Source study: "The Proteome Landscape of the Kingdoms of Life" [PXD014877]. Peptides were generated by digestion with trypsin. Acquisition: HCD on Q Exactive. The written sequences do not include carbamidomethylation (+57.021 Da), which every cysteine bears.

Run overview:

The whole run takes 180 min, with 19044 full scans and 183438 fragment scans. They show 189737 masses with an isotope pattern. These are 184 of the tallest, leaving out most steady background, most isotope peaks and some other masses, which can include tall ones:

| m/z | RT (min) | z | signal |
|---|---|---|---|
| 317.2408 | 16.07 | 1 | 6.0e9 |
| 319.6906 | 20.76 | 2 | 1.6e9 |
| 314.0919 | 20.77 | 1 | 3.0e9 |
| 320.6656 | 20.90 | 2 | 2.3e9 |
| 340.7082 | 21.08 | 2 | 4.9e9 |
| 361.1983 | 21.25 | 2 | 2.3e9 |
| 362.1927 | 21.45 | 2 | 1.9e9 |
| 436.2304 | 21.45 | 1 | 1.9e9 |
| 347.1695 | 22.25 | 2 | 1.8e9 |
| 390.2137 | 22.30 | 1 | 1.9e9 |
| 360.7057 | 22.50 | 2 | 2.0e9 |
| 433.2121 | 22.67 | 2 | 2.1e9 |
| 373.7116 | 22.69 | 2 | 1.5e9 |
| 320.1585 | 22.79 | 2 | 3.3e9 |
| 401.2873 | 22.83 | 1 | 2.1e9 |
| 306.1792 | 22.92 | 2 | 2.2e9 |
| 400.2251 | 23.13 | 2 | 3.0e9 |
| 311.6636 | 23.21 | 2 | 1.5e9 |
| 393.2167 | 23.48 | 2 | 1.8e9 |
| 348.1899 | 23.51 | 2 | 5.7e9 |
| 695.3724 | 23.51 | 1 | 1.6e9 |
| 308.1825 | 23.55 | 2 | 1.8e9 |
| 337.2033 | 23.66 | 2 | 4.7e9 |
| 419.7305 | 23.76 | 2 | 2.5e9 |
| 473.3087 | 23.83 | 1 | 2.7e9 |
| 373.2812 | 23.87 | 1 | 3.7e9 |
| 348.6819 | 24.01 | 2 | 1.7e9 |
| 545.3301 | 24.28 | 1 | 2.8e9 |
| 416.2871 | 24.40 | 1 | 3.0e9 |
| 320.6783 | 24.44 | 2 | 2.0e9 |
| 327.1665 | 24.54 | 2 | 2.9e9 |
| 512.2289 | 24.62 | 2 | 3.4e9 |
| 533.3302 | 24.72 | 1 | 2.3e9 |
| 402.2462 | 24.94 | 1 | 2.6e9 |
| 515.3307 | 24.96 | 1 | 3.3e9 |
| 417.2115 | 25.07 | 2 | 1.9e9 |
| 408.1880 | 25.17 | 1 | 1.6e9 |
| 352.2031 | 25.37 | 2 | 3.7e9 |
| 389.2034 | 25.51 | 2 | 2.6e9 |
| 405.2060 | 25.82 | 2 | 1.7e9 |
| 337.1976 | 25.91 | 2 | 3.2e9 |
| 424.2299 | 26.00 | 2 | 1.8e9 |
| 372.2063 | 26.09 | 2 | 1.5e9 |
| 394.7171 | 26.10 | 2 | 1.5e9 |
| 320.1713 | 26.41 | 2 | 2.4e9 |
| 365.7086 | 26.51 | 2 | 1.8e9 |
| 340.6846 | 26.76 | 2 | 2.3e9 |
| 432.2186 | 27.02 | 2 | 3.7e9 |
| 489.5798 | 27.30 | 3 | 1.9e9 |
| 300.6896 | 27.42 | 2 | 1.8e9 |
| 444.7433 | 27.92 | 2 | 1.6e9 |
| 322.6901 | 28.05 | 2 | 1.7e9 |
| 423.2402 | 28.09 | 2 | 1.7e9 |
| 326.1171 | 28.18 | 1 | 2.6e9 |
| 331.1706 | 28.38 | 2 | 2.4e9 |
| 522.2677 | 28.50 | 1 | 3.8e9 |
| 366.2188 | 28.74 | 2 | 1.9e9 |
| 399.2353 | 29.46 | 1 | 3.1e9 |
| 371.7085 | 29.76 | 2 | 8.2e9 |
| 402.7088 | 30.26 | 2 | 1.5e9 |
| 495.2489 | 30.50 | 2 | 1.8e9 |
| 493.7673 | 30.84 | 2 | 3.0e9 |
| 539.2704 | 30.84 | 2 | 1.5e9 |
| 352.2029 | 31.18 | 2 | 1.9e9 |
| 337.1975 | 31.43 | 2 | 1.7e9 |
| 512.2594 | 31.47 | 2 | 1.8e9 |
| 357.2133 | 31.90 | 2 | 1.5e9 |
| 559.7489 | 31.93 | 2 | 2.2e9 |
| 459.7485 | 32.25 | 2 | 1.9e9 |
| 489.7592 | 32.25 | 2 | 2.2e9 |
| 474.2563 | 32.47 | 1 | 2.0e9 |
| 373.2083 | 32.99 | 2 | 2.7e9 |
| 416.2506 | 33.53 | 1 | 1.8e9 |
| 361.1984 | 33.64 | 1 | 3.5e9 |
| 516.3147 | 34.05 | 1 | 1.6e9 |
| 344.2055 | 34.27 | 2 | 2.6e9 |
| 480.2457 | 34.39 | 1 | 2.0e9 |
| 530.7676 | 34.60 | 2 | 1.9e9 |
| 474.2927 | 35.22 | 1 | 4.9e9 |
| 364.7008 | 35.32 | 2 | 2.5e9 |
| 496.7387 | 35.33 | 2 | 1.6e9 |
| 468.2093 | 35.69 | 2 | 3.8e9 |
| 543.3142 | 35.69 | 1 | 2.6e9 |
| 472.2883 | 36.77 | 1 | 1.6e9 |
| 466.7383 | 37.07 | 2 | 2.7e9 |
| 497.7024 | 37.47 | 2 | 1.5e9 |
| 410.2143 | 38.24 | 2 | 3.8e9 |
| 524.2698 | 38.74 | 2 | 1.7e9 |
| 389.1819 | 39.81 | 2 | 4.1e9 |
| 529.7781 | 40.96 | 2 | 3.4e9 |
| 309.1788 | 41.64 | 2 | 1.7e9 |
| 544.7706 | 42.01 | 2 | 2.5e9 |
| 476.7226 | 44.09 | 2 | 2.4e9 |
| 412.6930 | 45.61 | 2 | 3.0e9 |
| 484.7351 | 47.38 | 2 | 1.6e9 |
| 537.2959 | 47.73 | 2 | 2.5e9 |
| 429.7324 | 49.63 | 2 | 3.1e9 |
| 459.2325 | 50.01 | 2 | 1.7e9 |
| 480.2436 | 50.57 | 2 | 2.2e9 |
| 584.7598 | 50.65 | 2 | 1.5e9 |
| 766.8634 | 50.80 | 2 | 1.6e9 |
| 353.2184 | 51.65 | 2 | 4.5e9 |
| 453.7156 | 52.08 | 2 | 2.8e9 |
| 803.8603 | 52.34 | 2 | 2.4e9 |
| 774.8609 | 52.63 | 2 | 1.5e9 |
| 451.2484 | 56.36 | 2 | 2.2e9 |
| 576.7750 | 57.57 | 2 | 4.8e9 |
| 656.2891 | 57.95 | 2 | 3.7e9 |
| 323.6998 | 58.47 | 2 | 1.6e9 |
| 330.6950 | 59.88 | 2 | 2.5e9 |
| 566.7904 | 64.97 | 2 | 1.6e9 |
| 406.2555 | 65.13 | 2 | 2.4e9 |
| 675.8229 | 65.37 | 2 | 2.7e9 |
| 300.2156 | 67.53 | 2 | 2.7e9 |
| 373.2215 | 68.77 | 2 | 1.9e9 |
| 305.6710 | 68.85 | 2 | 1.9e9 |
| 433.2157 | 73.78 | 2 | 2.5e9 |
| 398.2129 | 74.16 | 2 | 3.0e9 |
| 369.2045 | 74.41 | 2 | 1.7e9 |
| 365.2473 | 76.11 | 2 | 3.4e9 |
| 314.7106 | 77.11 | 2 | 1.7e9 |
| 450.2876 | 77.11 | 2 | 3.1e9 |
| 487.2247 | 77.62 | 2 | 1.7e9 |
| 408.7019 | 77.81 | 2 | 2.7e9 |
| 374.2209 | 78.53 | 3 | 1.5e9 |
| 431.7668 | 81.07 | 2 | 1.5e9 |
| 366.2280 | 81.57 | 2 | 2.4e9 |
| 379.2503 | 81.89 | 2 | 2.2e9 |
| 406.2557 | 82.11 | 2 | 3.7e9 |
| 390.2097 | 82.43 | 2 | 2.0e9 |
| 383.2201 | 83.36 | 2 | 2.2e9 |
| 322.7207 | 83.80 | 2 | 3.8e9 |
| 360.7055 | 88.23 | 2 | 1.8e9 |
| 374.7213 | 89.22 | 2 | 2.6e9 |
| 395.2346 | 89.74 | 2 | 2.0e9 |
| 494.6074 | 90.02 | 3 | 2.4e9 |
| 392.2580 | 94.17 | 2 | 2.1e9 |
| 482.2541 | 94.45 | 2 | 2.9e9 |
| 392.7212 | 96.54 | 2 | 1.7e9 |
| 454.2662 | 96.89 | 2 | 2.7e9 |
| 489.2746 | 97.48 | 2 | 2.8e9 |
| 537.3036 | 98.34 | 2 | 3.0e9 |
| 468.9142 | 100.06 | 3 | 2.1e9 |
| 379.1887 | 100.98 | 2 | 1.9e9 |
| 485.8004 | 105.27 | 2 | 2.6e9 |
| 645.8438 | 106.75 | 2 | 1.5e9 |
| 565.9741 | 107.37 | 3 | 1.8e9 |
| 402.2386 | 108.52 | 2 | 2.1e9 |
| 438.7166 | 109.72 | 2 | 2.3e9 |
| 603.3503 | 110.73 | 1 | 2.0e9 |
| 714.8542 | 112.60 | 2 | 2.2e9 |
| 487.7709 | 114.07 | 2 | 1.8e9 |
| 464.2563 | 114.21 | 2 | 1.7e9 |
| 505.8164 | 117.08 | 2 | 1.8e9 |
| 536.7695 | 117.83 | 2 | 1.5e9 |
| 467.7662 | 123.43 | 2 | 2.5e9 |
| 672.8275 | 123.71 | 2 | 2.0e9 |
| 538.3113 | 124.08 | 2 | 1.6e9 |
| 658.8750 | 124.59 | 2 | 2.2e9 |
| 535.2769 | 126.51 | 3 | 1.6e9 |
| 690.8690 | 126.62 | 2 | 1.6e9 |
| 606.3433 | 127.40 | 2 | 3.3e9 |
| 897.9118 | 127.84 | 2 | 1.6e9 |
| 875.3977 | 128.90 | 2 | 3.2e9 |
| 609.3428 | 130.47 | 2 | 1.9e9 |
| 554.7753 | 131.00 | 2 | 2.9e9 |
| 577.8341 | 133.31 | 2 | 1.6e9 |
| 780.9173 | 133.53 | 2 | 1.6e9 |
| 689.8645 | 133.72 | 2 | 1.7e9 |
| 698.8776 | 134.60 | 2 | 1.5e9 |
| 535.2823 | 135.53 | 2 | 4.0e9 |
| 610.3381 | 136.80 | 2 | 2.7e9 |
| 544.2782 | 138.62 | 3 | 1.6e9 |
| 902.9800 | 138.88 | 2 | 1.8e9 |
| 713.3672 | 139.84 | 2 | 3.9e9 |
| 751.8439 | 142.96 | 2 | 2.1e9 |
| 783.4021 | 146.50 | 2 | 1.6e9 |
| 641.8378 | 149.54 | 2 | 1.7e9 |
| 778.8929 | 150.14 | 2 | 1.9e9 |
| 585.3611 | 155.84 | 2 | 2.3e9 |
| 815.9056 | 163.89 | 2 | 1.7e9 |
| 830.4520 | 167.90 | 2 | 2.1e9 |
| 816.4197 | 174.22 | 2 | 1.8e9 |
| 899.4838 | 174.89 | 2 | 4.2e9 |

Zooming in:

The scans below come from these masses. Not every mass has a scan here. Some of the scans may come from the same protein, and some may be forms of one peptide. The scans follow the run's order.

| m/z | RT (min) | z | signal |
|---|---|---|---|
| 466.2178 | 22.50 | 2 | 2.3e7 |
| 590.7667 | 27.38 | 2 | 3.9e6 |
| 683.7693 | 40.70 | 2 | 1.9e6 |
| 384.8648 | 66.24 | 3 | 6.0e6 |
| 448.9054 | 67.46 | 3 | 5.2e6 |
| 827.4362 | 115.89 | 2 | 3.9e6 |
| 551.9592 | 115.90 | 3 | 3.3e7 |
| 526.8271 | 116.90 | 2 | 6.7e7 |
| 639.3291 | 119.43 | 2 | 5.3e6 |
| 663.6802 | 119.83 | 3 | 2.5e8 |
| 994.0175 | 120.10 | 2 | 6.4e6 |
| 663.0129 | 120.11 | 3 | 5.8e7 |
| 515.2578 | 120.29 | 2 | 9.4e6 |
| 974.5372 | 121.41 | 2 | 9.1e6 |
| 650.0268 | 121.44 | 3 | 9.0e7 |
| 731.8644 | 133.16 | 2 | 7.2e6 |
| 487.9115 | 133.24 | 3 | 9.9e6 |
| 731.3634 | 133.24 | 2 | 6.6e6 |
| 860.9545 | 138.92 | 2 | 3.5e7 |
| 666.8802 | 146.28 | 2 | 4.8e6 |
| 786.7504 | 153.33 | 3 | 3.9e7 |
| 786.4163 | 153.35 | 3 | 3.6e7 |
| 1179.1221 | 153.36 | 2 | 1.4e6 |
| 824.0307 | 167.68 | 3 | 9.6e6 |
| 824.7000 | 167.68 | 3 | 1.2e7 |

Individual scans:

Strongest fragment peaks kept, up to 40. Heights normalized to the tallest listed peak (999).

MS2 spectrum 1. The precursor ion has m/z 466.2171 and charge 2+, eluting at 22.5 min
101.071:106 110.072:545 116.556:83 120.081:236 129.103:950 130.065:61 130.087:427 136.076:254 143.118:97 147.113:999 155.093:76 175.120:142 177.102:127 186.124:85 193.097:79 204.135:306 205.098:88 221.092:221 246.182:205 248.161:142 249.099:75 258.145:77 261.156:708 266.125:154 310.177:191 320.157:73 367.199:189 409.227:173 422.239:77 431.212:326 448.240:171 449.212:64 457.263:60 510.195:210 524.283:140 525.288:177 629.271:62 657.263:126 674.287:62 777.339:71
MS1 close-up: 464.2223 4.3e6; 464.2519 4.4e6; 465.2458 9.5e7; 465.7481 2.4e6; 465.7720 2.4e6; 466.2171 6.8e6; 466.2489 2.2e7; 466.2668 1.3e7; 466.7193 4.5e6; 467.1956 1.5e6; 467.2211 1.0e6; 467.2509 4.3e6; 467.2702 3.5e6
Proposed sequence: HQEDFQK, probability 95%
Protein: Testis-expressed protein 10 homolog (TEX10, Q5ZM41)
Peak assignments:
101.071 106 imm(Q)
110.072 545 imm(H)
116.556 83 n/a
120.081 236 imm(F)
129.103 950 y1-H2O
130.065 61 n/a
130.087 427 y1-NH3
136.076 254 n/a
143.118 97 n/a
147.113 999 y1
155.093 76 n/a
175.120 142 n/a
177.102 127 n/a
186.124 85 n/a
193.097 79 n/a
204.135 306 n/a
205.098 88 n/a
221.092 221 n/a
246.182 205 n/a
248.161 142 n/a
249.099 75 b2-NH3
258.145 77 y2-NH3
261.156 708 n/a
266.125 154 b2
310.177 191 n/a
320.157 73 n/a
367.199 189 n/a
409.227 173 n/a
422.239 77 y3
431.212 326 n/a
448.240 171 n/a
449.212 64 n/a
457.263 60 n/a
510.195 210 b4
524.283 140 n/a
525.288 177 n/a
629.271 62 a5
657.263 126 b5
674.287 62 n/a
777.339 71 y6-NH3

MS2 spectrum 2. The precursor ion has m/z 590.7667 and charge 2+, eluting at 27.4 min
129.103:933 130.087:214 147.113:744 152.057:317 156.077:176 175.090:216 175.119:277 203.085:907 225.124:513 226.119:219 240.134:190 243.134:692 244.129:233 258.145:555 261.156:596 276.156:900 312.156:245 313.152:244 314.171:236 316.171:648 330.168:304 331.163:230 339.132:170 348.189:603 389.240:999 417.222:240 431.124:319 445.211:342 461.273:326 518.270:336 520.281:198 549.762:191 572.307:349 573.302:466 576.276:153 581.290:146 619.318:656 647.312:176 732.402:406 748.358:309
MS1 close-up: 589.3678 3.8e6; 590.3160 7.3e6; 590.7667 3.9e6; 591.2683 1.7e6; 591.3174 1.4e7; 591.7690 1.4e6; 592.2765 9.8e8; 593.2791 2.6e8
Proposed sequence: EDGM[Oxidation]LTTQNR, probability 90%
Protein: Testis-expressed protein 10 homolog (TEX10, Q5ZM41)
Peak assignments:
129.103 933 n/a
130.087 214 n/a
147.113 744 n/a
152.057 317 n/a
156.077 176 n/a
175.090 216 n/a
175.119 277 y1
203.085 907 n/a
225.124 513 n/a
226.119 219 n/a
240.134 190 n/a
243.134 692 n/a
244.129 233 n/a
258.145 555 n/a
261.156 596 n/a
276.156 900 n/a
312.156 245 n/a
313.152 244 n/a
314.171 236 n/a
316.171 648 n/a
330.168 304 n/a
331.163 230 n/a
339.132 170 n/a
348.189 603 n/a
389.240 999 n/a
417.222 240 y3
431.124 319 b4-H2O
445.211 342 n/a
461.273 326 n/a
518.270 336 y4
520.281 198 n/a
549.762 191 n/a
572.307 349 n/a
573.302 466 n/a
576.276 153 n/a
581.290 146 n/a
619.318 656 y5
647.312 176 n/a
732.402 406 y6
748.358 309 n/a

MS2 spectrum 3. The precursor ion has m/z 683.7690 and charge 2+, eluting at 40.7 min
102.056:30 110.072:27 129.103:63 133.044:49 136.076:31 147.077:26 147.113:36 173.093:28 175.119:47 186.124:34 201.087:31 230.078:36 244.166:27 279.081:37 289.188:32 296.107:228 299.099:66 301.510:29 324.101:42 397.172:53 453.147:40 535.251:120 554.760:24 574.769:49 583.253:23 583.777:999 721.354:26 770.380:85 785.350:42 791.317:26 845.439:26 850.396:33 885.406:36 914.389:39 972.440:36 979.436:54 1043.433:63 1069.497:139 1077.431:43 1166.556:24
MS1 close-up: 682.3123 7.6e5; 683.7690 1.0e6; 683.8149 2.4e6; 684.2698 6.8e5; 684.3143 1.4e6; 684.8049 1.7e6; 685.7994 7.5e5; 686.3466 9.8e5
Proposed sequence: CYEEGM[Oxidation]YEAAK, probability 99%
Protein: Clathrin heavy chain (CLTCL1, A0A8V1A986)
Peak assignments:
102.056 30 imm(E)
110.072 27 n/a
129.103 63 y1-H2O
133.044 49 a1
136.076 31 imm(Y)
147.077 26 n/a
147.113 36 y1
173.093 28 n/a
175.119 47 n/a
186.124 34 n/a
201.087 31 n/a
230.078 36 n/a
244.166 27 n/a
279.081 37 n/a
289.188 32 y3
296.107 228 a2
299.099 66 n/a
301.510 29 n/a
324.101 42 b2
397.172 53 n/a
453.147 40 b3
535.251 120 n/a
554.760 24 n/a
574.769 49 n/a
583.253 23 n/a
583.777 999 n/a
721.354 26 y7-CH4SO
770.380 85 n/a
785.350 42 y7
791.317 26 n/a
845.439 26 n/a
850.396 33 y8-CH4SO
885.406 36 n/a
914.389 39 y8
972.440 36 n/a
979.436 54 y9-CH4SO
1043.433 63 y9
1069.497 139 n/a
1077.431 43 n/a
1166.556 24 n/a

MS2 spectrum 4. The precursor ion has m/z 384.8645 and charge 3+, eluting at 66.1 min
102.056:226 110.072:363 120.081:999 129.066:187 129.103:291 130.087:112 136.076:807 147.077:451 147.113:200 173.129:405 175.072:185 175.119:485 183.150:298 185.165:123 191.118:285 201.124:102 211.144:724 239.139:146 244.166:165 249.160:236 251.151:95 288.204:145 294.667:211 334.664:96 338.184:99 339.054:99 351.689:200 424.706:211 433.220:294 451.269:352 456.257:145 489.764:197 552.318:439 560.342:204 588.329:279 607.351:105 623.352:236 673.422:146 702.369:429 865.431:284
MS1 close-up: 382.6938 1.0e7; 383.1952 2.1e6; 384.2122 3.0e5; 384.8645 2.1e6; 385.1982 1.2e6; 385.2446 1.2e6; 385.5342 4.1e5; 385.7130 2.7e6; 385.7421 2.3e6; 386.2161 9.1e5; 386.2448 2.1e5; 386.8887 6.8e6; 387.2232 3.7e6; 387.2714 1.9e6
Proposed sequence: SSLYNHYLR, probability 99%
Protein: DNA-binding protein RFX2 (rfx2, Q5EAP5, Danio rerio)
Peak assignments:
102.056 226 n/a
110.072 363 imm(H)
120.081 999 n/a
129.066 187 n/a
129.103 291 n/a
130.087 112 n/a
136.076 807 imm(Y)
147.077 451 a2
147.113 200 n/a
173.129 405 internal SL-CO
175.072 185 b2
175.119 485 y1
183.150 298 n/a
185.165 123 n/a
191.118 285 n/a
201.124 102 internal SL
211.144 724 n/a
239.139 146 n/a
244.166 165 n/a
249.160 236 n/a
251.151 95 n/a
288.204 145 y2
294.667 211 y4(2+)
334.664 96 n/a
338.184 99 n/a
339.054 99 n/a
351.689 200 y5(2+)
424.706 211 y6-NH3(2+)
433.220 294 y6(2+)
451.269 352 y3
456.257 145 n/a
489.764 197 y7(2+)
552.318 439 n/a
560.342 204 n/a
588.329 279 y4
607.351 105 n/a
623.352 236 n/a
673.422 146 n/a
702.369 429 y5
865.431 284 y6

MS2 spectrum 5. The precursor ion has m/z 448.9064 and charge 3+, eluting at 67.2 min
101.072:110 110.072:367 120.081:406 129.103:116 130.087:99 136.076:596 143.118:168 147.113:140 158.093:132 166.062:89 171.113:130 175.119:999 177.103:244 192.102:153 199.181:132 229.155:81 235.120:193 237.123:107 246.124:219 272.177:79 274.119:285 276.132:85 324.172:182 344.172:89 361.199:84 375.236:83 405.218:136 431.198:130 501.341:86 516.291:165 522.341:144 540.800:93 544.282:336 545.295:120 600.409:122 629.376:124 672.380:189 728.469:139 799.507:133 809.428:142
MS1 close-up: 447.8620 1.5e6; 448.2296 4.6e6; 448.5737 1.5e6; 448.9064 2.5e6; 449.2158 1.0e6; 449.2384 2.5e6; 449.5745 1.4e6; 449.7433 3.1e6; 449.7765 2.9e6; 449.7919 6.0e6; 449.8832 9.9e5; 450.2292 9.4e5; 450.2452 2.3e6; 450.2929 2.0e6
Proposed sequence: YTSLNHLAQAAR, probability 90%
Protein: DNA-binding protein RFX2 (rfx2, Q5EAP5, Danio rerio) (or a close relative)
Peak assignments:
101.072 110 imm(Q)
110.072 367 imm(H)
120.081 406 n/a
129.103 116 n/a
130.087 99 n/a
136.076 596 imm(Y)
143.118 168 n/a
147.113 140 n/a
158.093 132 y1-NH3
166.062 89 n/a
171.113 130 n/a
175.119 999 y1
177.103 244 n/a
192.102 153 n/a
199.181 132 n/a
229.155 81 n/a
235.120 193 n/a
237.123 107 a2
246.124 219 n/a
272.177 79 n/a
274.119 285 n/a
276.132 85 n/a
324.172 182 n/a
344.172 89 n/a
361.199 84 n/a
375.236 83 n/a
405.218 136 n/a
431.198 130 n/a
501.341 86 n/a
516.291 165 y5
522.341 144 n/a
540.800 93 y10(2+)
544.282 336 n/a
545.295 120 n/a
600.409 122 n/a
629.376 124 y6
672.380 189 n/a
728.469 139 n/a
799.507 133 n/a
809.428 142 n/a

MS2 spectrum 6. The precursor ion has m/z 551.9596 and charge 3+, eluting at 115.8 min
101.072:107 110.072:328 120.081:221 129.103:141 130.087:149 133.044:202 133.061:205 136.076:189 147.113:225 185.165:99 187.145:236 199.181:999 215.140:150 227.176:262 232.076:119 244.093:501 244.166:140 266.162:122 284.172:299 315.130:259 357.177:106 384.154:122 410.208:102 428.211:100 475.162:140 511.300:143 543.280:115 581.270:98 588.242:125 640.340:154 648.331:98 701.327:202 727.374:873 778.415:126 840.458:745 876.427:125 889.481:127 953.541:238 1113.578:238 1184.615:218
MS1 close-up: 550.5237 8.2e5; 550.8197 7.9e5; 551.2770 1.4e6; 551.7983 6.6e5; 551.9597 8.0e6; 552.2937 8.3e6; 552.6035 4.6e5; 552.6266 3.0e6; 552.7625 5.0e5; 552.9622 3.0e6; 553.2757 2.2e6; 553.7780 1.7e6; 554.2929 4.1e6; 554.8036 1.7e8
Proposed sequence: LLDQACILSENLHK, probability 99%
Protein: Testis-expressed protein 10 homolog (TEX10, Q5ZM41)
Peak assignments:
101.072 107 imm(Q)
110.072 328 imm(H)
120.081 221 n/a
129.103 141 y1-H2O
130.087 149 y1-NH3
133.044 202 imm(C(cam))
133.061 205 n/a
136.076 189 n/a
147.113 225 y1
185.165 99 n/a
187.145 236 n/a
199.181 999 a2
215.140 150 n/a
227.176 262 b2
232.076 119 internal AC
244.093 501 internal DQ
244.166 140 n/a
266.162 122 y2-H2O
284.172 299 y2
315.130 259 internal DQA
357.177 106 internal LDQ
384.154 122 n/a
410.208 102 n/a
428.211 100 internal LDQA
475.162 140 internal DQAC
511.300 143 y4
543.280 115 n/a
581.270 98 n/a
588.242 125 n/a
640.340 154 y5
648.331 98 y11-NH3(2+)
701.327 202 b6
727.374 873 y6
778.415 126 n/a
840.458 745 y7
876.427 125 n/a
889.481 127 n/a
953.541 238 y8
1113.578 238 y9
1184.615 218 y10

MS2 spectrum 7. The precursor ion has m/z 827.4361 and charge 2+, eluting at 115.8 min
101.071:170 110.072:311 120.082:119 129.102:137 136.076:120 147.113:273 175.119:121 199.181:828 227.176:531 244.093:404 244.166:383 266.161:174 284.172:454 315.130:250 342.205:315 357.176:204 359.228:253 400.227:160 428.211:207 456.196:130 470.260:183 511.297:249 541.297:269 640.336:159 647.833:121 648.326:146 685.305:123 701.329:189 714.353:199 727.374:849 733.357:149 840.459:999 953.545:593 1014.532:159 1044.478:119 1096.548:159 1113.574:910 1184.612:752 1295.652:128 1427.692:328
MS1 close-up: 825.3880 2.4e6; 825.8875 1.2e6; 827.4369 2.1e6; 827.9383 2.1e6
Same neutral mass as scan 6, at another charge and at about the same time. Recurring here: scan 6's y2, y4, y5, y6, y7, y8, y9 and y10.
Proposed sequence: LLDQACILSENLHK, probability 99%
Protein: Testis-expressed protein 10 homolog (TEX10, Q5ZM41)
Peak assignments:
101.071 170 imm(Q)
110.072 311 imm(H)
120.082 119 n/a
129.102 137 y1-H2O
136.076 120 n/a
147.113 273 y1
175.119 121 n/a
199.181 828 a2
227.176 531 b2
244.093 404 internal DQ
244.166 383 n/a
266.161 174 y2-H2O
284.172 454 y2
315.130 250 internal DQA
342.205 315 b3
357.176 204 internal LDQ
359.228 253 n/a
400.227 160 n/a
428.211 207 n/a
456.196 130 n/a
470.260 183 b4
511.297 249 y4
541.297 269 b5
640.336 159 y5
647.833 121 y11-H2O(2+)
648.326 146 y11-NH3(2+)
685.305 123 n/a
701.329 189 b6
714.353 199 y12(2+)
727.374 849 y6
733.357 149 n/a
840.459 999 y7
953.545 593 y8
1014.532 159 b9
1044.478 119 n/a
1096.548 159 y9-NH3
1113.574 910 y9
1184.612 752 y10
1295.652 128 y11-NH3
1427.692 328 y12

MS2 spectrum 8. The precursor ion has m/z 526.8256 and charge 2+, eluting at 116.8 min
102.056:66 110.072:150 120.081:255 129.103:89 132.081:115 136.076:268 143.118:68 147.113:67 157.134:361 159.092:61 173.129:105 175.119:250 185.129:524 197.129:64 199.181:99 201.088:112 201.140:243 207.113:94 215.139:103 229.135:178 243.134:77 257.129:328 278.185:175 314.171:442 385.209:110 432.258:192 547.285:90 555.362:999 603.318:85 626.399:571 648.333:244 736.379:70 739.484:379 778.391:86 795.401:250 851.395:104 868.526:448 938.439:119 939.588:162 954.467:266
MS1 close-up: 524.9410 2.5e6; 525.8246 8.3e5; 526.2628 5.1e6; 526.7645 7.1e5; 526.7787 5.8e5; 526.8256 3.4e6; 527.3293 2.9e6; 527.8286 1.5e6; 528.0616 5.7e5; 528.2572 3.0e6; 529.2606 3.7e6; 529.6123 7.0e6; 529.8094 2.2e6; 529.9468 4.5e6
Proposed sequence: LAELAPLVAR, probability 99%
Protein: C21orf59 homolog (C21orf59, Q5ZIK5)
Peak assignments:
102.056 66 imm(E)
110.072 150 n/a
120.081 255 n/a
129.103 89 n/a
132.081 115 n/a
136.076 268 n/a
143.118 68 n/a
147.113 67 n/a
157.134 361 a2
159.092 61 n/a
173.129 105 n/a
175.119 250 y1
185.129 524 b2
197.129 64 n/a
199.181 99 n/a
201.088 112 internal AE
201.140 243 n/a
207.113 94 n/a
215.139 103 internal EL-CO
229.135 178 n/a
243.134 77 internal EL
257.129 328 n/a
278.185 175 y5(2+)
314.171 442 b3
385.209 110 internal AELA
432.258 192 n/a
547.285 90 n/a
555.362 999 y5
603.318 85 n/a
626.399 571 y6
648.333 244 n/a
736.379 70 n/a
739.484 379 y7
778.391 86 n/a
795.401 250 n/a
851.395 104 n/a
868.526 448 y8
938.439 119 n/a
939.588 162 n/a
954.467 266 n/a

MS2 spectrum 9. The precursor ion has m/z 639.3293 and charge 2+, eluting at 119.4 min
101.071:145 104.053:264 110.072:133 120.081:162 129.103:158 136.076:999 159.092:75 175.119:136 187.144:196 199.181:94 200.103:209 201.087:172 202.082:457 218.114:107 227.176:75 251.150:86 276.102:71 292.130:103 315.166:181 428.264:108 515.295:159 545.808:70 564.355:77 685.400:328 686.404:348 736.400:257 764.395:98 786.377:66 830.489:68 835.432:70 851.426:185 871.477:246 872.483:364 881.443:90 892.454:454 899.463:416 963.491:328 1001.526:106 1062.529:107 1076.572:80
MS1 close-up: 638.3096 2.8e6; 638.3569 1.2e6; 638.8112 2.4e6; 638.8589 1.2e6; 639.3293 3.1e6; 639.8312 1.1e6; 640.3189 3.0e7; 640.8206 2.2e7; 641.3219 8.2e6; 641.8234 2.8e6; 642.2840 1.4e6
Proposed sequence: SNLAGAEELFAR, probability 99%
Protein: Clathrin heavy chain (CLTCL1, A0A8V1A986)
Peak assignments:
101.071 145 n/a
104.053 264 n/a
110.072 133 n/a
120.081 162 imm(F)
129.103 158 n/a
136.076 999 n/a
159.092 75 n/a
175.119 136 y1
187.144 196 n/a
199.181 94 n/a
200.103 209 internal AGA
201.087 172 n/a
202.082 457 b2
218.114 107 n/a
227.176 75 n/a
251.150 86 n/a
276.102 71 n/a
292.130 103 n/a
315.166 181 b3
428.264 108 n/a
515.295 159 n/a
545.808 70 n/a
564.355 77 n/a
685.400 328 n/a
686.404 348 n/a
736.400 257 n/a
764.395 98 y6
786.377 66 n/a
830.489 68 n/a
835.432 70 y7
851.426 185 n/a
871.477 246 n/a
872.483 364 n/a
881.443 90 n/a
892.454 454 y8
899.463 416 n/a
963.491 328 y9
1001.526 106 n/a
1062.529 107 n/a
1076.572 80 y10
Probable co-eluting peptide: SGMEWGLSPVGR, charge 2, m/z 638.31; its peaks: 276.102: b3, 428.264: y4, 515.295: y5, 685.400: y7, 871.477: y8

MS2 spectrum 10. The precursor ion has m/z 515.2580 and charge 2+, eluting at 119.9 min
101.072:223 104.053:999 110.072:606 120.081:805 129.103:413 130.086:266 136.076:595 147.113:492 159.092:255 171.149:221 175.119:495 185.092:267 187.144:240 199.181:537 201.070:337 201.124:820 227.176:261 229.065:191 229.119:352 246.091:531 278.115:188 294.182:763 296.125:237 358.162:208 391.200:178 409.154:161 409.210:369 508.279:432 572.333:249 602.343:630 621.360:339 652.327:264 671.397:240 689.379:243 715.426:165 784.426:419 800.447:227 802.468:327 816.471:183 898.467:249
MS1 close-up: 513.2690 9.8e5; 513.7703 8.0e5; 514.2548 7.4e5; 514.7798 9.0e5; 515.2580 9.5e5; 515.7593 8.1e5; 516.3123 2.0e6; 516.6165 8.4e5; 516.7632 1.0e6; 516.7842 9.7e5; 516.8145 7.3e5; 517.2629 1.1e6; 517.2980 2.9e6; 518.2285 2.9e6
Proposed sequence: MNYLVDFK, probability 99%
Protein: Testis-expressed protein 10 homolog (TEX10, Q5ZM41)
Peak assignments:
101.072 223 n/a
104.053 999 imm(M)
110.072 606 n/a
120.081 805 imm(F)
129.103 413 y1-H2O
130.086 266 y1-NH3
136.076 595 imm(Y)
147.113 492 y1
159.092 255 n/a
171.149 221 n/a
175.119 495 n/a
185.092 267 n/a
187.144 240 n/a
199.181 537 n/a
201.070 337 n/a
201.124 820 n/a
227.176 261 n/a
229.065 191 b2-NH3
229.119 352 n/a
246.091 531 b2
278.115 188 internal NY
294.182 763 y2
296.125 237 n/a
358.162 208 n/a
391.200 178 y3-H2O
409.154 161 b3
409.210 369 y3
508.279 432 y4
572.333 249 n/a
602.343 630 n/a
621.360 339 y5
652.327 264 n/a
671.397 240 n/a
689.379 243 n/a
715.426 165 n/a
784.426 419 y6
800.447 227 n/a
802.468 327 n/a
816.471 183 n/a
898.467 249 y7

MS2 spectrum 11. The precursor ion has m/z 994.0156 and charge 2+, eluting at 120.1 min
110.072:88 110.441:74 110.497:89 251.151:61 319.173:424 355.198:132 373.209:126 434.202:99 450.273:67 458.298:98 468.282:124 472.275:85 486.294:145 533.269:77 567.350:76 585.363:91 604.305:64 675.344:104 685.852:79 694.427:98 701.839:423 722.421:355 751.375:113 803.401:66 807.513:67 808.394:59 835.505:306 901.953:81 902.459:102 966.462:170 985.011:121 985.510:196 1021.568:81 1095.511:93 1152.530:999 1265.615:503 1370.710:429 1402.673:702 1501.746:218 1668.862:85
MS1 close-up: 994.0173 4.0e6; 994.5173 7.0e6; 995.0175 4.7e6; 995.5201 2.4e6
Proposed sequence: LASTLVHLGEYQAAVDSGR, probability 99%
Protein: Clathrin heavy chain (CLTCL1, A0A8V1A986)
Peak assignments:
110.072 88 imm(H)
110.441 74 n/a
110.497 89 n/a
251.151 61 internal HL
319.173 424 y3
355.198 132 b4-H2O
373.209 126 b4
434.202 99 y4
450.273 67 n/a
458.298 98 a5
468.282 124 b5-H2O
472.275 85 n/a
486.294 145 b5
533.269 77 y5
567.350 76 b6-H2O
585.363 91 b6
604.305 64 y6
675.344 104 y7
685.852 79 n/a
694.427 98 a7
701.839 423 y13(2+)
722.421 355 b7
751.375 113 y14(2+)
803.401 66 y8
807.513 67 a8
808.394 59 n/a
835.505 306 b8
901.953 81 y17(2+)
902.459 102 y17(2+) iso1
966.462 170 y9
985.011 121 precursor-H2O(2+)
985.510 196 precursor-NH3(2+)
1021.568 81 b10
1095.511 93 y10
1152.530 999 y11
1265.615 503 y12
1370.710 429 n/a
1402.673 702 y13
1501.746 218 y14
1668.862 85 b16

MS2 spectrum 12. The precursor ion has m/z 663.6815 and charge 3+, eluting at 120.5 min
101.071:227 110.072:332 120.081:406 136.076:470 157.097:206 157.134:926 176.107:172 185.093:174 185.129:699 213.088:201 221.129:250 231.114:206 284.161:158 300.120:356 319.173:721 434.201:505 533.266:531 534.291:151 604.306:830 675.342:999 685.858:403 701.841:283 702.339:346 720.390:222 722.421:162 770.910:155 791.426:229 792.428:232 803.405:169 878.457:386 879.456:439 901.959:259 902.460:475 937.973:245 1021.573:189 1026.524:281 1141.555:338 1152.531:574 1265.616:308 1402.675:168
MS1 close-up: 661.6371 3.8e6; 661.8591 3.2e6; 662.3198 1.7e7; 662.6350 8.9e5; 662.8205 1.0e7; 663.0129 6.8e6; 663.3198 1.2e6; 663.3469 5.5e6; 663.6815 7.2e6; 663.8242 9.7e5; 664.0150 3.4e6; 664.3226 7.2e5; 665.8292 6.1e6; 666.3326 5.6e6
Proposed sequence: LASTLVHLGEYQAAVDSGR as its M+2 isotope, probability 99%
Protein: Clathrin heavy chain (CLTCL1, A0A8V1A986)
Peak assignments:
101.071 227 imm(Q)
110.072 332 imm(H)
120.081 406 n/a
136.076 470 imm(Y)
157.097 206 n/a
157.134 926 a2
176.107 172 n/a
185.093 174 n/a
185.129 699 b2
213.088 201 n/a
221.129 250 n/a
231.114 206 n/a
284.161 158 n/a
300.120 356 n/a
319.173 721 y3
434.201 505 y4
533.266 531 y5
534.291 151 n/a
604.306 830 y6
675.342 999 y7
685.858 403 n/a
701.841 283 y13(2+)
702.339 346 y13(2+) iso1
720.390 222 n/a
722.421 162 b7
770.910 155 n/a
791.426 229 n/a
792.428 232 n/a
803.405 169 y8
878.457 386 b17(2+)
879.456 439 n/a
901.959 259 y17(2+)
902.460 475 y17(2+) iso1
937.973 245 n/a
1021.573 189 b10
1026.524 281 n/a
1141.555 338 n/a
1152.531 574 y11
1265.616 308 y12
1402.675 168 y13

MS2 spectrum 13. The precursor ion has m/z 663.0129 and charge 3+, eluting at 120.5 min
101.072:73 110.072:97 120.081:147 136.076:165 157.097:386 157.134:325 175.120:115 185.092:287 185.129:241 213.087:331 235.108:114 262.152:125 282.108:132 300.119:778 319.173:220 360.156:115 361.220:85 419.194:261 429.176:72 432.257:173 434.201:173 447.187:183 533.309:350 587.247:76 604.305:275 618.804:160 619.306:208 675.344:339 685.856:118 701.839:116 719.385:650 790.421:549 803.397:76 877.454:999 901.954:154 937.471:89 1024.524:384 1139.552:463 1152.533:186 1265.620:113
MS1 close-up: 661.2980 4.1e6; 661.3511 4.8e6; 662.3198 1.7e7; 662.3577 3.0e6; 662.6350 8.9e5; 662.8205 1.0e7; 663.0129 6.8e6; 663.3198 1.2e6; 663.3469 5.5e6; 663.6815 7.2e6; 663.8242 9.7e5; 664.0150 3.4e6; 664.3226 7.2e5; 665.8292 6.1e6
The same neutral mass as scan 11, at another charge and at about the same time. Shared peaks include that scan's y4, y6, y7, y8, y11, y12, y13(2+) and y17(2+).
Proposed sequence: LASTLVHLGEYQAAVDSGR, probability 99%
Protein: Clathrin heavy chain (CLTCL1, A0A8V1A986)
Peak assignments:
101.072 73 imm(Q)
110.072 97 imm(H)
120.081 147 n/a
136.076 165 imm(Y)
157.097 386 n/a
157.134 325 a2
175.120 115 y1
185.092 287 n/a
185.129 241 b2
213.087 331 n/a
235.108 114 n/a
262.152 125 n/a
282.108 132 n/a
300.119 778 n/a
319.173 220 y3
360.156 115 n/a
361.220 85 n/a
419.194 261 n/a
429.176 72 n/a
432.257 173 n/a
434.201 173 y4
447.187 183 n/a
533.309 350 n/a
587.247 76 n/a
604.305 275 y6
618.804 160 n/a
619.306 208 n/a
675.344 339 y7
685.856 118 n/a
701.839 116 y13(2+)
719.385 650 b14-NH3(2+)
790.421 549 n/a
803.397 76 y8
877.454 999 n/a
901.954 154 y17(2+)
937.471 89 y18(2+)
1024.524 384 n/a
1139.552 463 n/a
1152.533 186 y11
1265.620 113 y12
Probable co-eluting peptide: SPDFSAWTAVSR, charge 2, m/z 662.32; its peaks: 185.092: b2, 262.152: y2, 300.119: b3, 361.220: y3, 432.257: y4, 447.187: b4, 533.309: y5, 790.421: y7, 877.454: y8, 1024.524: y9, 1139.552: y10

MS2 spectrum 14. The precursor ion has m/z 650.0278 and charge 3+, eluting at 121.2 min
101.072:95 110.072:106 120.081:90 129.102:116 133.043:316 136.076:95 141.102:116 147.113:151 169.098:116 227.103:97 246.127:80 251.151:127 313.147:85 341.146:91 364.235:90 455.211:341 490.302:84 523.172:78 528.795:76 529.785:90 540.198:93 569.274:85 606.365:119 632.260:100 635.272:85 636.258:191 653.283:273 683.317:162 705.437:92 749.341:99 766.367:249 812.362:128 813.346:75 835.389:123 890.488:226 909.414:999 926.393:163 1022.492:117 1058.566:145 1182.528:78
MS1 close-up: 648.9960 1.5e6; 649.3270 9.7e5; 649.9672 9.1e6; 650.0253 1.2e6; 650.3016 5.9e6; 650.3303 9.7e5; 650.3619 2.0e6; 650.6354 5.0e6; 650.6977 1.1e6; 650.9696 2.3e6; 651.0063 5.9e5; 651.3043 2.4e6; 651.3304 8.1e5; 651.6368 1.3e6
Proposed sequence: LHIIEVGQPATGNQPFVK, probability 90%
Protein: Clathrin heavy chain (CLTCL1, A0A8V1A986)
Peak assignments:
101.072 95 imm(Q)
110.072 106 imm(H)
120.081 90 imm(F)
129.102 116 y1-H2O
133.043 316 n/a
136.076 95 n/a
141.102 116 n/a
147.113 151 y1
169.098 116 n/a
227.103 97 n/a
246.127 80 n/a
251.151 127 b2
313.147 85 n/a
341.146 91 n/a
364.235 90 b3
455.211 341 n/a
490.302 84 y4
523.172 78 n/a
528.795 76 n/a
529.785 90 y10(2+)
540.198 93 n/a
569.274 85 n/a
606.365 119 b5
632.260 100 n/a
635.272 85 n/a
636.258 191 n/a
653.283 273 n/a
683.317 162 n/a
705.437 92 b6
749.341 99 n/a
766.367 249 n/a
812.362 128 n/a
813.346 75 n/a
835.389 123 n/a
890.488 226 y8
909.414 999 n/a
926.393 163 n/a
1022.492 117 n/a
1058.566 145 y10
1182.528 78 n/a

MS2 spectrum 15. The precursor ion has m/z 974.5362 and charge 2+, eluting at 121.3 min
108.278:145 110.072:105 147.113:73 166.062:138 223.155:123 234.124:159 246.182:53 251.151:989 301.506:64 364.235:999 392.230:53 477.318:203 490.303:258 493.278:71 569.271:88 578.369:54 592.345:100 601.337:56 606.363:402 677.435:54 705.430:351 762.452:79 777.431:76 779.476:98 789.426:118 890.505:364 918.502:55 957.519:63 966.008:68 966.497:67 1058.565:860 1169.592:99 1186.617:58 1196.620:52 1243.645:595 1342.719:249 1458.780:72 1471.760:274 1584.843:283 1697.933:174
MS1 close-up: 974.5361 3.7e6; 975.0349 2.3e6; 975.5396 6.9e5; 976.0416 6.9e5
The same neutral mass as scan 14, in a different charge state and at about the same time. Shared peaks include that scan's b2, b3, b5, b6, y1, y4 and y10.
Proposed sequence: LHIIEVGQPATGNQPFVK, probability 99%
Protein: Clathrin heavy chain (CLTCL1, A0A8V1A986)
Peak assignments:
108.278 145 n/a
110.072 105 imm(H)
147.113 73 y1
166.062 138 n/a
223.155 123 a2
234.124 159 n/a
246.182 53 y2
251.151 989 b2
301.506 64 n/a
364.235 999 b3
392.230 53 n/a
477.318 203 b4
490.303 258 y4
493.278 71 internal HIIE
569.271 88 internal PATGNQ
578.369 54 a5
592.345 100 n/a
601.337 56 y5-NH3
606.363 402 b5
677.435 54 a6
705.430 351 b6
762.452 79 b7
777.431 76 n/a
779.476 98 n/a
789.426 118 y7
890.505 364 b8
918.502 55 n/a
957.519 63 n/a
966.008 68 n/a
966.497 67 n/a
1058.565 860 y10
1169.592 99 y11-NH3
1186.617 58 y11
1196.620 52 n/a
1243.645 595 y12
1342.719 249 y13
1458.780 72 b14
1471.760 274 y14
1584.843 283 y15
1697.933 174 y16

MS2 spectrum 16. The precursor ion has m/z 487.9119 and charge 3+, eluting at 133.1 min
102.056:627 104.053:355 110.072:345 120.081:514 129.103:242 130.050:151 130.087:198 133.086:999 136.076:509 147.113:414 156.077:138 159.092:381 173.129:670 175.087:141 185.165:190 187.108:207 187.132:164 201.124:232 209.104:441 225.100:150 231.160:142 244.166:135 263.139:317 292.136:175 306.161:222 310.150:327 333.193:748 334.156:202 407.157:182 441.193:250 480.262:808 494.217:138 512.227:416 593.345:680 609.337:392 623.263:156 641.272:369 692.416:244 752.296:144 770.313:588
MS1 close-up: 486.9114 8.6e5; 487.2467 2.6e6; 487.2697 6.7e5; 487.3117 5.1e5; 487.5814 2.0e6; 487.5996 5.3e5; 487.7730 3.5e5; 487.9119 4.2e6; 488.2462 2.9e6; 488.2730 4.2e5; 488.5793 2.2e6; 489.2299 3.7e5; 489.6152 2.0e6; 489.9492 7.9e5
Proposed sequence: AHTMAEEVIFWK, probability 99%
Protein: Clathrin heavy chain (CLTCL1, A0A8V1A986)
Peak assignments:
102.056 627 imm(E)
104.053 355 imm(M)
110.072 345 imm(H)
120.081 514 imm(F)
129.103 242 y1-H2O
130.050 151 n/a
130.087 198 y1-NH3
133.086 999 n/a
136.076 509 n/a
147.113 414 y1
156.077 138 n/a
159.092 381 imm(W)
173.129 670 n/a
175.087 141 n/a
185.165 190 n/a
187.108 207 n/a
187.132 164 n/a
201.124 232 n/a
209.104 441 b2
225.100 150 n/a
231.160 142 n/a
244.166 135 n/a
263.139 317 n/a
292.136 175 n/a
306.161 222 internal FW-CO
310.150 327 b3
333.193 748 y2
334.156 202 internal FW
407.157 182 n/a
441.193 250 b4
480.262 808 y3
494.217 138 b5-H2O
512.227 416 b5
593.345 680 y4
609.337 392 n/a
623.263 156 b6-H2O
641.272 369 b6
692.416 244 y5
752.296 144 n/a
770.313 588 b7

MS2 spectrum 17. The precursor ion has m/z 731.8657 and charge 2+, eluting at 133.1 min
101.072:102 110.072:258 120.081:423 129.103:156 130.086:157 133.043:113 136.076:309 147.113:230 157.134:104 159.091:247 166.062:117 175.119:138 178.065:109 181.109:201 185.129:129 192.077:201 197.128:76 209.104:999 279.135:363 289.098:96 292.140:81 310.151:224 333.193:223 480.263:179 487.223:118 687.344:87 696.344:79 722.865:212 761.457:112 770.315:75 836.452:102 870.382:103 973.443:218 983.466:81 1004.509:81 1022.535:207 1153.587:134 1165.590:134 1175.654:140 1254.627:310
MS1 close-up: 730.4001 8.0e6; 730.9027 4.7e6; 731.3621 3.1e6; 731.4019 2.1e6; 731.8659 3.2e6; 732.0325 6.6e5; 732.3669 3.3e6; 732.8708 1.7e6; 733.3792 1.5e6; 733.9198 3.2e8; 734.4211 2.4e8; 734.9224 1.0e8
Proposed sequence: AHTMAEEVIFWK as its M+1 isotope, probability 99%
Protein: Clathrin heavy chain (CLTCL1, A0A8V1A986)
Peak assignments:
101.072 102 n/a
110.072 258 imm(H)
120.081 423 imm(F)
129.103 156 y1-H2O
130.086 157 y1-NH3
133.043 113 n/a
136.076 309 n/a
147.113 230 y1
157.134 104 n/a
159.091 247 imm(W)
166.062 117 n/a
175.119 138 n/a
178.065 109 n/a
181.109 201 a2
185.129 129 n/a
192.077 201 n/a
197.128 76 n/a
209.104 999 b2
279.135 363 n/a
289.098 96 n/a
292.140 81 b3-H2O
310.151 224 b3
333.193 223 y2
480.263 179 y3
487.223 118 n/a
687.344 87 n/a
696.344 79 n/a
722.865 212 n/a
761.457 112 n/a
770.315 75 b7
836.452 102 n/a
870.382 103 n/a
973.443 218 n/a
983.466 81 n/a
1004.509 81 y8-NH3
1022.535 207 n/a
1153.587 134 n/a
1165.590 134 n/a
1175.654 140 n/a
1254.627 310 n/a

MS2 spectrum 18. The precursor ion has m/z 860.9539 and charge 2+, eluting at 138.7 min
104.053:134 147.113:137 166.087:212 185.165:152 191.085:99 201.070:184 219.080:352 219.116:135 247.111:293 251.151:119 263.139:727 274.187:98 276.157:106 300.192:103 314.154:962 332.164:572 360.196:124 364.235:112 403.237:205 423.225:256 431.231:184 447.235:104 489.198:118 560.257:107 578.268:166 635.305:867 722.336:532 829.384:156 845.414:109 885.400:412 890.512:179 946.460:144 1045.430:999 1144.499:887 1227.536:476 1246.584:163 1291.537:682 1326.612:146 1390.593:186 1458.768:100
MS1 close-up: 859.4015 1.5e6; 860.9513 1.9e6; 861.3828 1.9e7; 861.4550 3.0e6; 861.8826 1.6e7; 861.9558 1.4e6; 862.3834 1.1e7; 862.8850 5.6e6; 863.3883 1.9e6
Compared with scan 15, this peptide measures about 227.16 Da lighter. The peaks in common include scan 15's b2, b3, b8 and b14. Shifted by that mass: scan 15's y4 to 263.139 (y2 here).
Proposed sequence: LHIIEVGQPATGNQPF, probability 80%
Protein: Clathrin heavy chain (CLTCL1, A0A8V1A986), if the peptide is right
Peak assignments:
104.053 134 n/a
147.113 137 n/a
166.087 212 y1
185.165 152 n/a
191.085 99 n/a
201.070 184 n/a
219.080 352 n/a
219.116 135 n/a
247.111 293 n/a
251.151 119 b2
263.139 727 y2
274.187 98 n/a
276.157 106 n/a
300.192 103 n/a
314.154 962 n/a
332.164 572 n/a
360.196 124 n/a
364.235 112 b3
403.237 205 n/a
423.225 256 n/a
431.231 184 n/a
447.235 104 n/a
489.198 118 n/a
560.257 107 n/a
578.268 166 n/a
635.305 867 n/a
722.336 532 n/a
829.384 156 n/a
845.414 109 n/a
885.400 412 n/a
890.512 179 b8
946.460 144 n/a
1045.430 999 n/a
1144.499 887 n/a
1227.536 476 n/a
1246.584 163 n/a
1291.537 682 n/a
1326.612 146 n/a
1390.593 186 n/a
1458.768 100 b14

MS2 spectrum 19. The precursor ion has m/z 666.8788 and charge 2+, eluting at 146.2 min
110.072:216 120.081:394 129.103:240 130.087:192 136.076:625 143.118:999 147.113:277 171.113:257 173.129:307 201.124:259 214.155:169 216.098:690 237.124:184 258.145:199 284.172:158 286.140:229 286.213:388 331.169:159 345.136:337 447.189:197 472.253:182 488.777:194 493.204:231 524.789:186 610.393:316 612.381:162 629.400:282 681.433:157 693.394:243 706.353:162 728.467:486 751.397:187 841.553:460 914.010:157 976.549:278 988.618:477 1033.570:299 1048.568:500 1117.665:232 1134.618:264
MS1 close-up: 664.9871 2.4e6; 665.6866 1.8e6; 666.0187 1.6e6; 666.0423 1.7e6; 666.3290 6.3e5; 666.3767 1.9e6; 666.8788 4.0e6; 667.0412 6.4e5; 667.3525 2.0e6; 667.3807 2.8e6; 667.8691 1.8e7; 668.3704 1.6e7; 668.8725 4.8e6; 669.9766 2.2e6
Proposed sequence: TNEFLVQQIIK, probability 99%
Protein: Testis-expressed protein 10 homolog (TEX10, Q5ZM41)
Peak assignments:
110.072 216 n/a
120.081 394 imm(F)
129.103 240 y1-H2O
130.087 192 y1-NH3
136.076 625 n/a
143.118 999 n/a
147.113 277 y1
171.113 257 n/a
173.129 307 n/a
201.124 259 n/a
214.155 169 n/a
216.098 690 b2
237.124 184 n/a
258.145 199 n/a
284.172 158 n/a
286.140 229 n/a
286.213 388 n/a
331.169 159 n/a
345.136 337 n/a
447.189 197 n/a
472.253 182 n/a
488.777 194 n/a
493.204 231 n/a
524.789 186 n/a
610.393 316 n/a
612.381 162 n/a
629.400 282 y5
681.433 157 n/a
693.394 243 n/a
706.353 162 n/a
728.467 486 y6
751.397 187 n/a
841.553 460 y7
914.010 157 n/a
976.549 278 n/a
988.618 477 y8
1033.570 299 n/a
1048.568 500 n/a
1117.665 232 y9
1134.618 264 n/a

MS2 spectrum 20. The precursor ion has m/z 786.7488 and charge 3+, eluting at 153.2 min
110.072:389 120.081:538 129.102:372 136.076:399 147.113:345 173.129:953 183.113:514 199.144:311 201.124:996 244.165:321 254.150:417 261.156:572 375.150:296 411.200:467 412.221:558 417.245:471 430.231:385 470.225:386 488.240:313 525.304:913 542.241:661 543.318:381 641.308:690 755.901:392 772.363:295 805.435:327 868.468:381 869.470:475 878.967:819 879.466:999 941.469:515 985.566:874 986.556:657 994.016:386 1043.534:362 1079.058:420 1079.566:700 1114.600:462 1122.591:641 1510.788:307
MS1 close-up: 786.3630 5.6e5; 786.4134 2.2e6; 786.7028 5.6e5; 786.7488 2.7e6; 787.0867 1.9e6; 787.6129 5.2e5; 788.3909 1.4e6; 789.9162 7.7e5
Proposed sequence: ISADTIFVTASHEPTSGIIGVNK as its M+1 isotope, probability 99%
Protein: Clathrin heavy chain (CLTCL1, A0A8V1A986)
Peak assignments:
110.072 389 imm(H)
120.081 538 imm(F)
129.102 372 y1-H2O
136.076 399 n/a
147.113 345 y1
173.129 953 a2
183.113 514 b2-H2O
199.144 311 n/a
201.124 996 b2
244.165 321 a3
254.150 417 b3-H2O
261.156 572 y2
375.150 296 internal SADT
411.200 467 n/a
412.221 558 n/a
417.245 471 y4
430.231 385 n/a
470.225 386 b5-H2O
488.240 313 b5
525.304 913 n/a
542.241 661 n/a
543.318 381 n/a
641.308 690 n/a
755.901 392 y15(2+)
772.363 295 n/a
805.435 327 y16(2+)
868.468 381 n/a
869.470 475 n/a
878.967 819 y17(2+)
879.466 999 y17(2+) iso1
941.469 515 n/a
985.566 874 y10
986.556 657 n/a
994.016 386 n/a
1043.534 362 y20(2+)
1079.058 420 y21(2+)
1079.566 700 y21(2+) iso1
1114.600 462 y11
1122.591 641 y22(2+)
1510.788 307 y15

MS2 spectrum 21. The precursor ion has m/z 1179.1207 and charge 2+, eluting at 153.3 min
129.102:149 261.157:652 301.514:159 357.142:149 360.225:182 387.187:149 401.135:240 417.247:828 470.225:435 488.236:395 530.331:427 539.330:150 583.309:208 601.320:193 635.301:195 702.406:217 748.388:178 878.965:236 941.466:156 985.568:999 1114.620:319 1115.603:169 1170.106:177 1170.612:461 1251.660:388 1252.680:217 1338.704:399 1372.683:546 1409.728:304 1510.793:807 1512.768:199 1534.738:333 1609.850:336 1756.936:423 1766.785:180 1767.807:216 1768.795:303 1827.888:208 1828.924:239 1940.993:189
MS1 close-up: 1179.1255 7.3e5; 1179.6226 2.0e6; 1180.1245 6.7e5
Proposed sequence: ISADTIFVTASHEPTSGIIGVNK, probability 99%
Protein: Clathrin heavy chain (CLTCL1, A0A8V1A986)
Peak assignments:
129.102 149 y1-H2O
261.157 652 y2
301.514 159 n/a
357.142 149 n/a
360.225 182 y3
387.187 149 b4
401.135 240 n/a
417.247 828 y4
470.225 435 b5-H2O
488.236 395 b5
530.331 427 y5
539.330 150 n/a
583.309 208 b6-H2O
601.320 193 b6
635.301 195 n/a
702.406 217 n/a
748.388 178 b7
878.965 236 y17(2+)
941.466 156 n/a
985.568 999 y10
1114.620 319 y11
1115.603 169 n/a
1170.106 177 precursor-H2O(2+)
1170.612 461 precursor-NH3(2+)
1251.660 388 y12
1252.680 217 n/a
1338.704 399 y13
1372.683 546 b13
1409.728 304 y14
1510.793 807 y15
1512.768 199 n/a
1534.738 333 n/a
1609.850 336 y16
1756.936 423 y17
1766.785 180 n/a
1767.807 216 n/a
1768.795 303 n/a
1827.888 208 b18
1828.924 239 n/a
1940.993 189 b19

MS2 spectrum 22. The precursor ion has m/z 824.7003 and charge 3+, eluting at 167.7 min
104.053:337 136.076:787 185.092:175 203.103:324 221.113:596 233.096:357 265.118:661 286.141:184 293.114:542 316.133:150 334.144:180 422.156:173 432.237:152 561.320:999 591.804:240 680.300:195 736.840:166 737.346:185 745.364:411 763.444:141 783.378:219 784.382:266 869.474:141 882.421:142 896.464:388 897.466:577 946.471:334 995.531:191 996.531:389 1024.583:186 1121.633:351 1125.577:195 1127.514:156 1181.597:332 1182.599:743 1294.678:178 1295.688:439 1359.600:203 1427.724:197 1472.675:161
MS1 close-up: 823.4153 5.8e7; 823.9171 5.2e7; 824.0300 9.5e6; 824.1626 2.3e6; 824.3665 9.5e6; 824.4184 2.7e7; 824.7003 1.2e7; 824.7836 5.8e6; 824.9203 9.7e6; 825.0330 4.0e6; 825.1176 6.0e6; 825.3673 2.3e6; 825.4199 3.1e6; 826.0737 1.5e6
Proposed sequence: YEEYDNAIITMMNHPTDAWR as its M+2 isotope, probability 65%; YEEYDNAILTMMNHPTDAWR as its M+2 isotope, probability 25%
These differ only by I and L, which have the same mass.
Protein: Clathrin heavy chain (CLTCL1, A0A8V1A986)
Peak assignments (first sequence):
104.053 337 imm(M)
136.076 787 imm(Y)
185.092 175 n/a
203.103 324 n/a
221.113 596 n/a
233.096 357 n/a
265.118 661 a2
286.141 184 n/a
293.114 542 b2
316.133 150 n/a
334.144 180 n/a
422.156 173 b3
432.237 152 y3
561.320 999 n/a
591.804 240 n/a
680.300 195 y11(2+)
736.840 166 y12(2+)
737.346 185 y12(2+) iso1
745.364 411 y6
763.444 141 n/a
783.378 219 n/a
784.382 266 y13-H2O(2+)
869.474 141 n/a
882.421 142 y7
896.464 388 n/a
897.466 577 n/a
946.471 334 n/a
995.531 191 n/a
996.531 389 n/a
1024.583 186 n/a
1121.633 351 n/a
1125.577 195 n/a
1127.514 156 y9
1181.597 332 n/a
1182.599 743 n/a
1294.678 178 n/a
1295.688 439 n/a
1359.600 203 y11
1427.724 197 n/a
1472.675 161 y12

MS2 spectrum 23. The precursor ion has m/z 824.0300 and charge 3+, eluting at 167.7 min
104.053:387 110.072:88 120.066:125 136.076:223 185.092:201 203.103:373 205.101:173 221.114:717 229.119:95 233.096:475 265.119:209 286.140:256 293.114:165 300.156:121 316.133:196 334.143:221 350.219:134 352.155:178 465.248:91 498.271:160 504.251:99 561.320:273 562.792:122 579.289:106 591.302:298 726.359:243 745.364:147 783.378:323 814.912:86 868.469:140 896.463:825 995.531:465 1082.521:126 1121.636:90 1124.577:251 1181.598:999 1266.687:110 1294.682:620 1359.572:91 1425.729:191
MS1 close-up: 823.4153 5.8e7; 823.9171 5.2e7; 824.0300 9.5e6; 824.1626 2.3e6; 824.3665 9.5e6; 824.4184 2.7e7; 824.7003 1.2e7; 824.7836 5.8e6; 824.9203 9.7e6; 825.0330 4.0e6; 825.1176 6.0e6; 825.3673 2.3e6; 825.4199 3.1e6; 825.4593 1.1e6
Proposed sequence: YEEYDNAIITMMNHPTDAWR, probability 45%; YEEYDNAILTMMNHPTDAWR, probability 15%
These differ only by I and L, which have the same mass.
Protein: Clathrin heavy chain (CLTCL1, A0A8V1A986), if the peptide is right
Peak assignments (first sequence):
104.053 387 imm(M)
110.072 88 imm(H)
120.066 125 n/a
136.076 223 imm(Y)
185.092 201 n/a
203.103 373 n/a
205.101 173 n/a
221.114 717 n/a
229.119 95 n/a
233.096 475 n/a
265.119 209 a2
286.140 256 n/a
293.114 165 b2
300.156 121 n/a
316.133 196 n/a
334.143 221 n/a
350.219 134 n/a
352.155 178 n/a
465.248 91 n/a
498.271 160 n/a
504.251 99 n/a
561.320 273 n/a
562.792 122 n/a
579.289 106 n/a
591.302 298 n/a
726.359 243 n/a
745.364 147 y6
783.378 323 n/a
814.912 86 n/a
868.469 140 n/a
896.463 825 n/a
995.531 465 n/a
1082.521 126 n/a
1121.636 90 n/a
1124.577 251 n/a
1181.598 999 n/a
1266.687 110 n/a
1294.682 620 n/a
1359.572 91 y11
1425.729 191 n/a

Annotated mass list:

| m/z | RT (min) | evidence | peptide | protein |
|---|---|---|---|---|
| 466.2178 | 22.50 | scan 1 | HQEDFQK | TEX10 |
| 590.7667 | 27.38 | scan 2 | EDGM[Oxidation]LTTQNR | TEX10 |
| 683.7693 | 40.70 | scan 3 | CYEEGM[Oxidation]YEAAK | CLTCL1 |
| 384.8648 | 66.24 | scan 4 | SSLYNHYLR | rfx2 |
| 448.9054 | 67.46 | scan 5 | YTSLNHLAQAAR | rfx2 (or a close relative) |
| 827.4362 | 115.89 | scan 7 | LLDQACILSENLHK | TEX10 |
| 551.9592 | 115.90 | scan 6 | LLDQACILSENLHK | TEX10 |
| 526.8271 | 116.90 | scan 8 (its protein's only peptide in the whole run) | LAELAPLVAR | C21orf59 (rests on one peptide) |
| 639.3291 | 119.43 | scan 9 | SNLAGAEELFAR | CLTCL1 |
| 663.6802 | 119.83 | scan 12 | LASTLVHLGEYQAAVDSGR as its M+2 isotope | CLTCL1 |
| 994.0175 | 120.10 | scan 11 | LASTLVHLGEYQAAVDSGR | CLTCL1 |
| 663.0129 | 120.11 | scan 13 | LASTLVHLGEYQAAVDSGR | CLTCL1 |
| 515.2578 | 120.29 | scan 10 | MNYLVDFK | TEX10 |
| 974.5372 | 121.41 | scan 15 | LHIIEVGQPATGNQPFVK | CLTCL1 |
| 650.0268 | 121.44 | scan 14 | LHIIEVGQPATGNQPFVK | CLTCL1 |
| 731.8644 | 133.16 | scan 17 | AHTMAEEVIFWK as its M+1 isotope | CLTCL1 |
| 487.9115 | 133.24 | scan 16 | AHTMAEEVIFWK | CLTCL1 |
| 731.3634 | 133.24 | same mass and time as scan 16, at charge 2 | AHTMAEEVIFWK | CLTCL1 |
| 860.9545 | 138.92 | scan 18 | LHIIEVGQPATGNQPF (uncertain) | CLTCL1, if the peptide is right |
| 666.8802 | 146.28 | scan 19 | TNEFLVQQIIK | TEX10 |
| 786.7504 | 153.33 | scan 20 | ISADTIFVTASHEPTSGIIGVNK as its M+1 isotope | CLTCL1 |
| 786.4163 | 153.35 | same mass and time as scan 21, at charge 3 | ISADTIFVTASHEPTSGIIGVNK | CLTCL1 |
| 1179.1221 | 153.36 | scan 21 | ISADTIFVTASHEPTSGIIGVNK | CLTCL1 |
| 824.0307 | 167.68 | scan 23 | YEEYDNAIITMMNHPTDAWR (only a guess) | CLTCL1, if the peptide is right |
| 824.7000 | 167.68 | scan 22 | YEEYDNAIITMMNHPTDAWR as its M+2 isotope (I or L uncertain) | CLTCL1 |

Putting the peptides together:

- Scans 1, 2, 6, 7, 10 and 19: 5 peptides of Testis-expressed protein 10 homolog (TEX10, Q5ZM41). These scans cover residues 7-13, 46-55, 383-390, 780-793 and 877-887 of its 927 residues.
- Scans 3, 9, 11, 12, 13, 14, 15, 16, 17, 20, 21 and 22: 7 peptides of Clathrin heavy chain (CLTCL1, A0A8V1A986). These scans cover residues 101-112, 228-245, 298-320, 355-366, 1205-1215, 1227-1245 and 1368-1387 of its 1710 residues. Scans 18 and 23 may belong here too.
- Scans 4 and 5: 2 peptides of DNA-binding protein RFX2 (rfx2, Q5EAP5, Danio rerio). These scans cover residues 223-231 and 522-533 of its 734 residues. 1 of the peptides could also come from a close relative.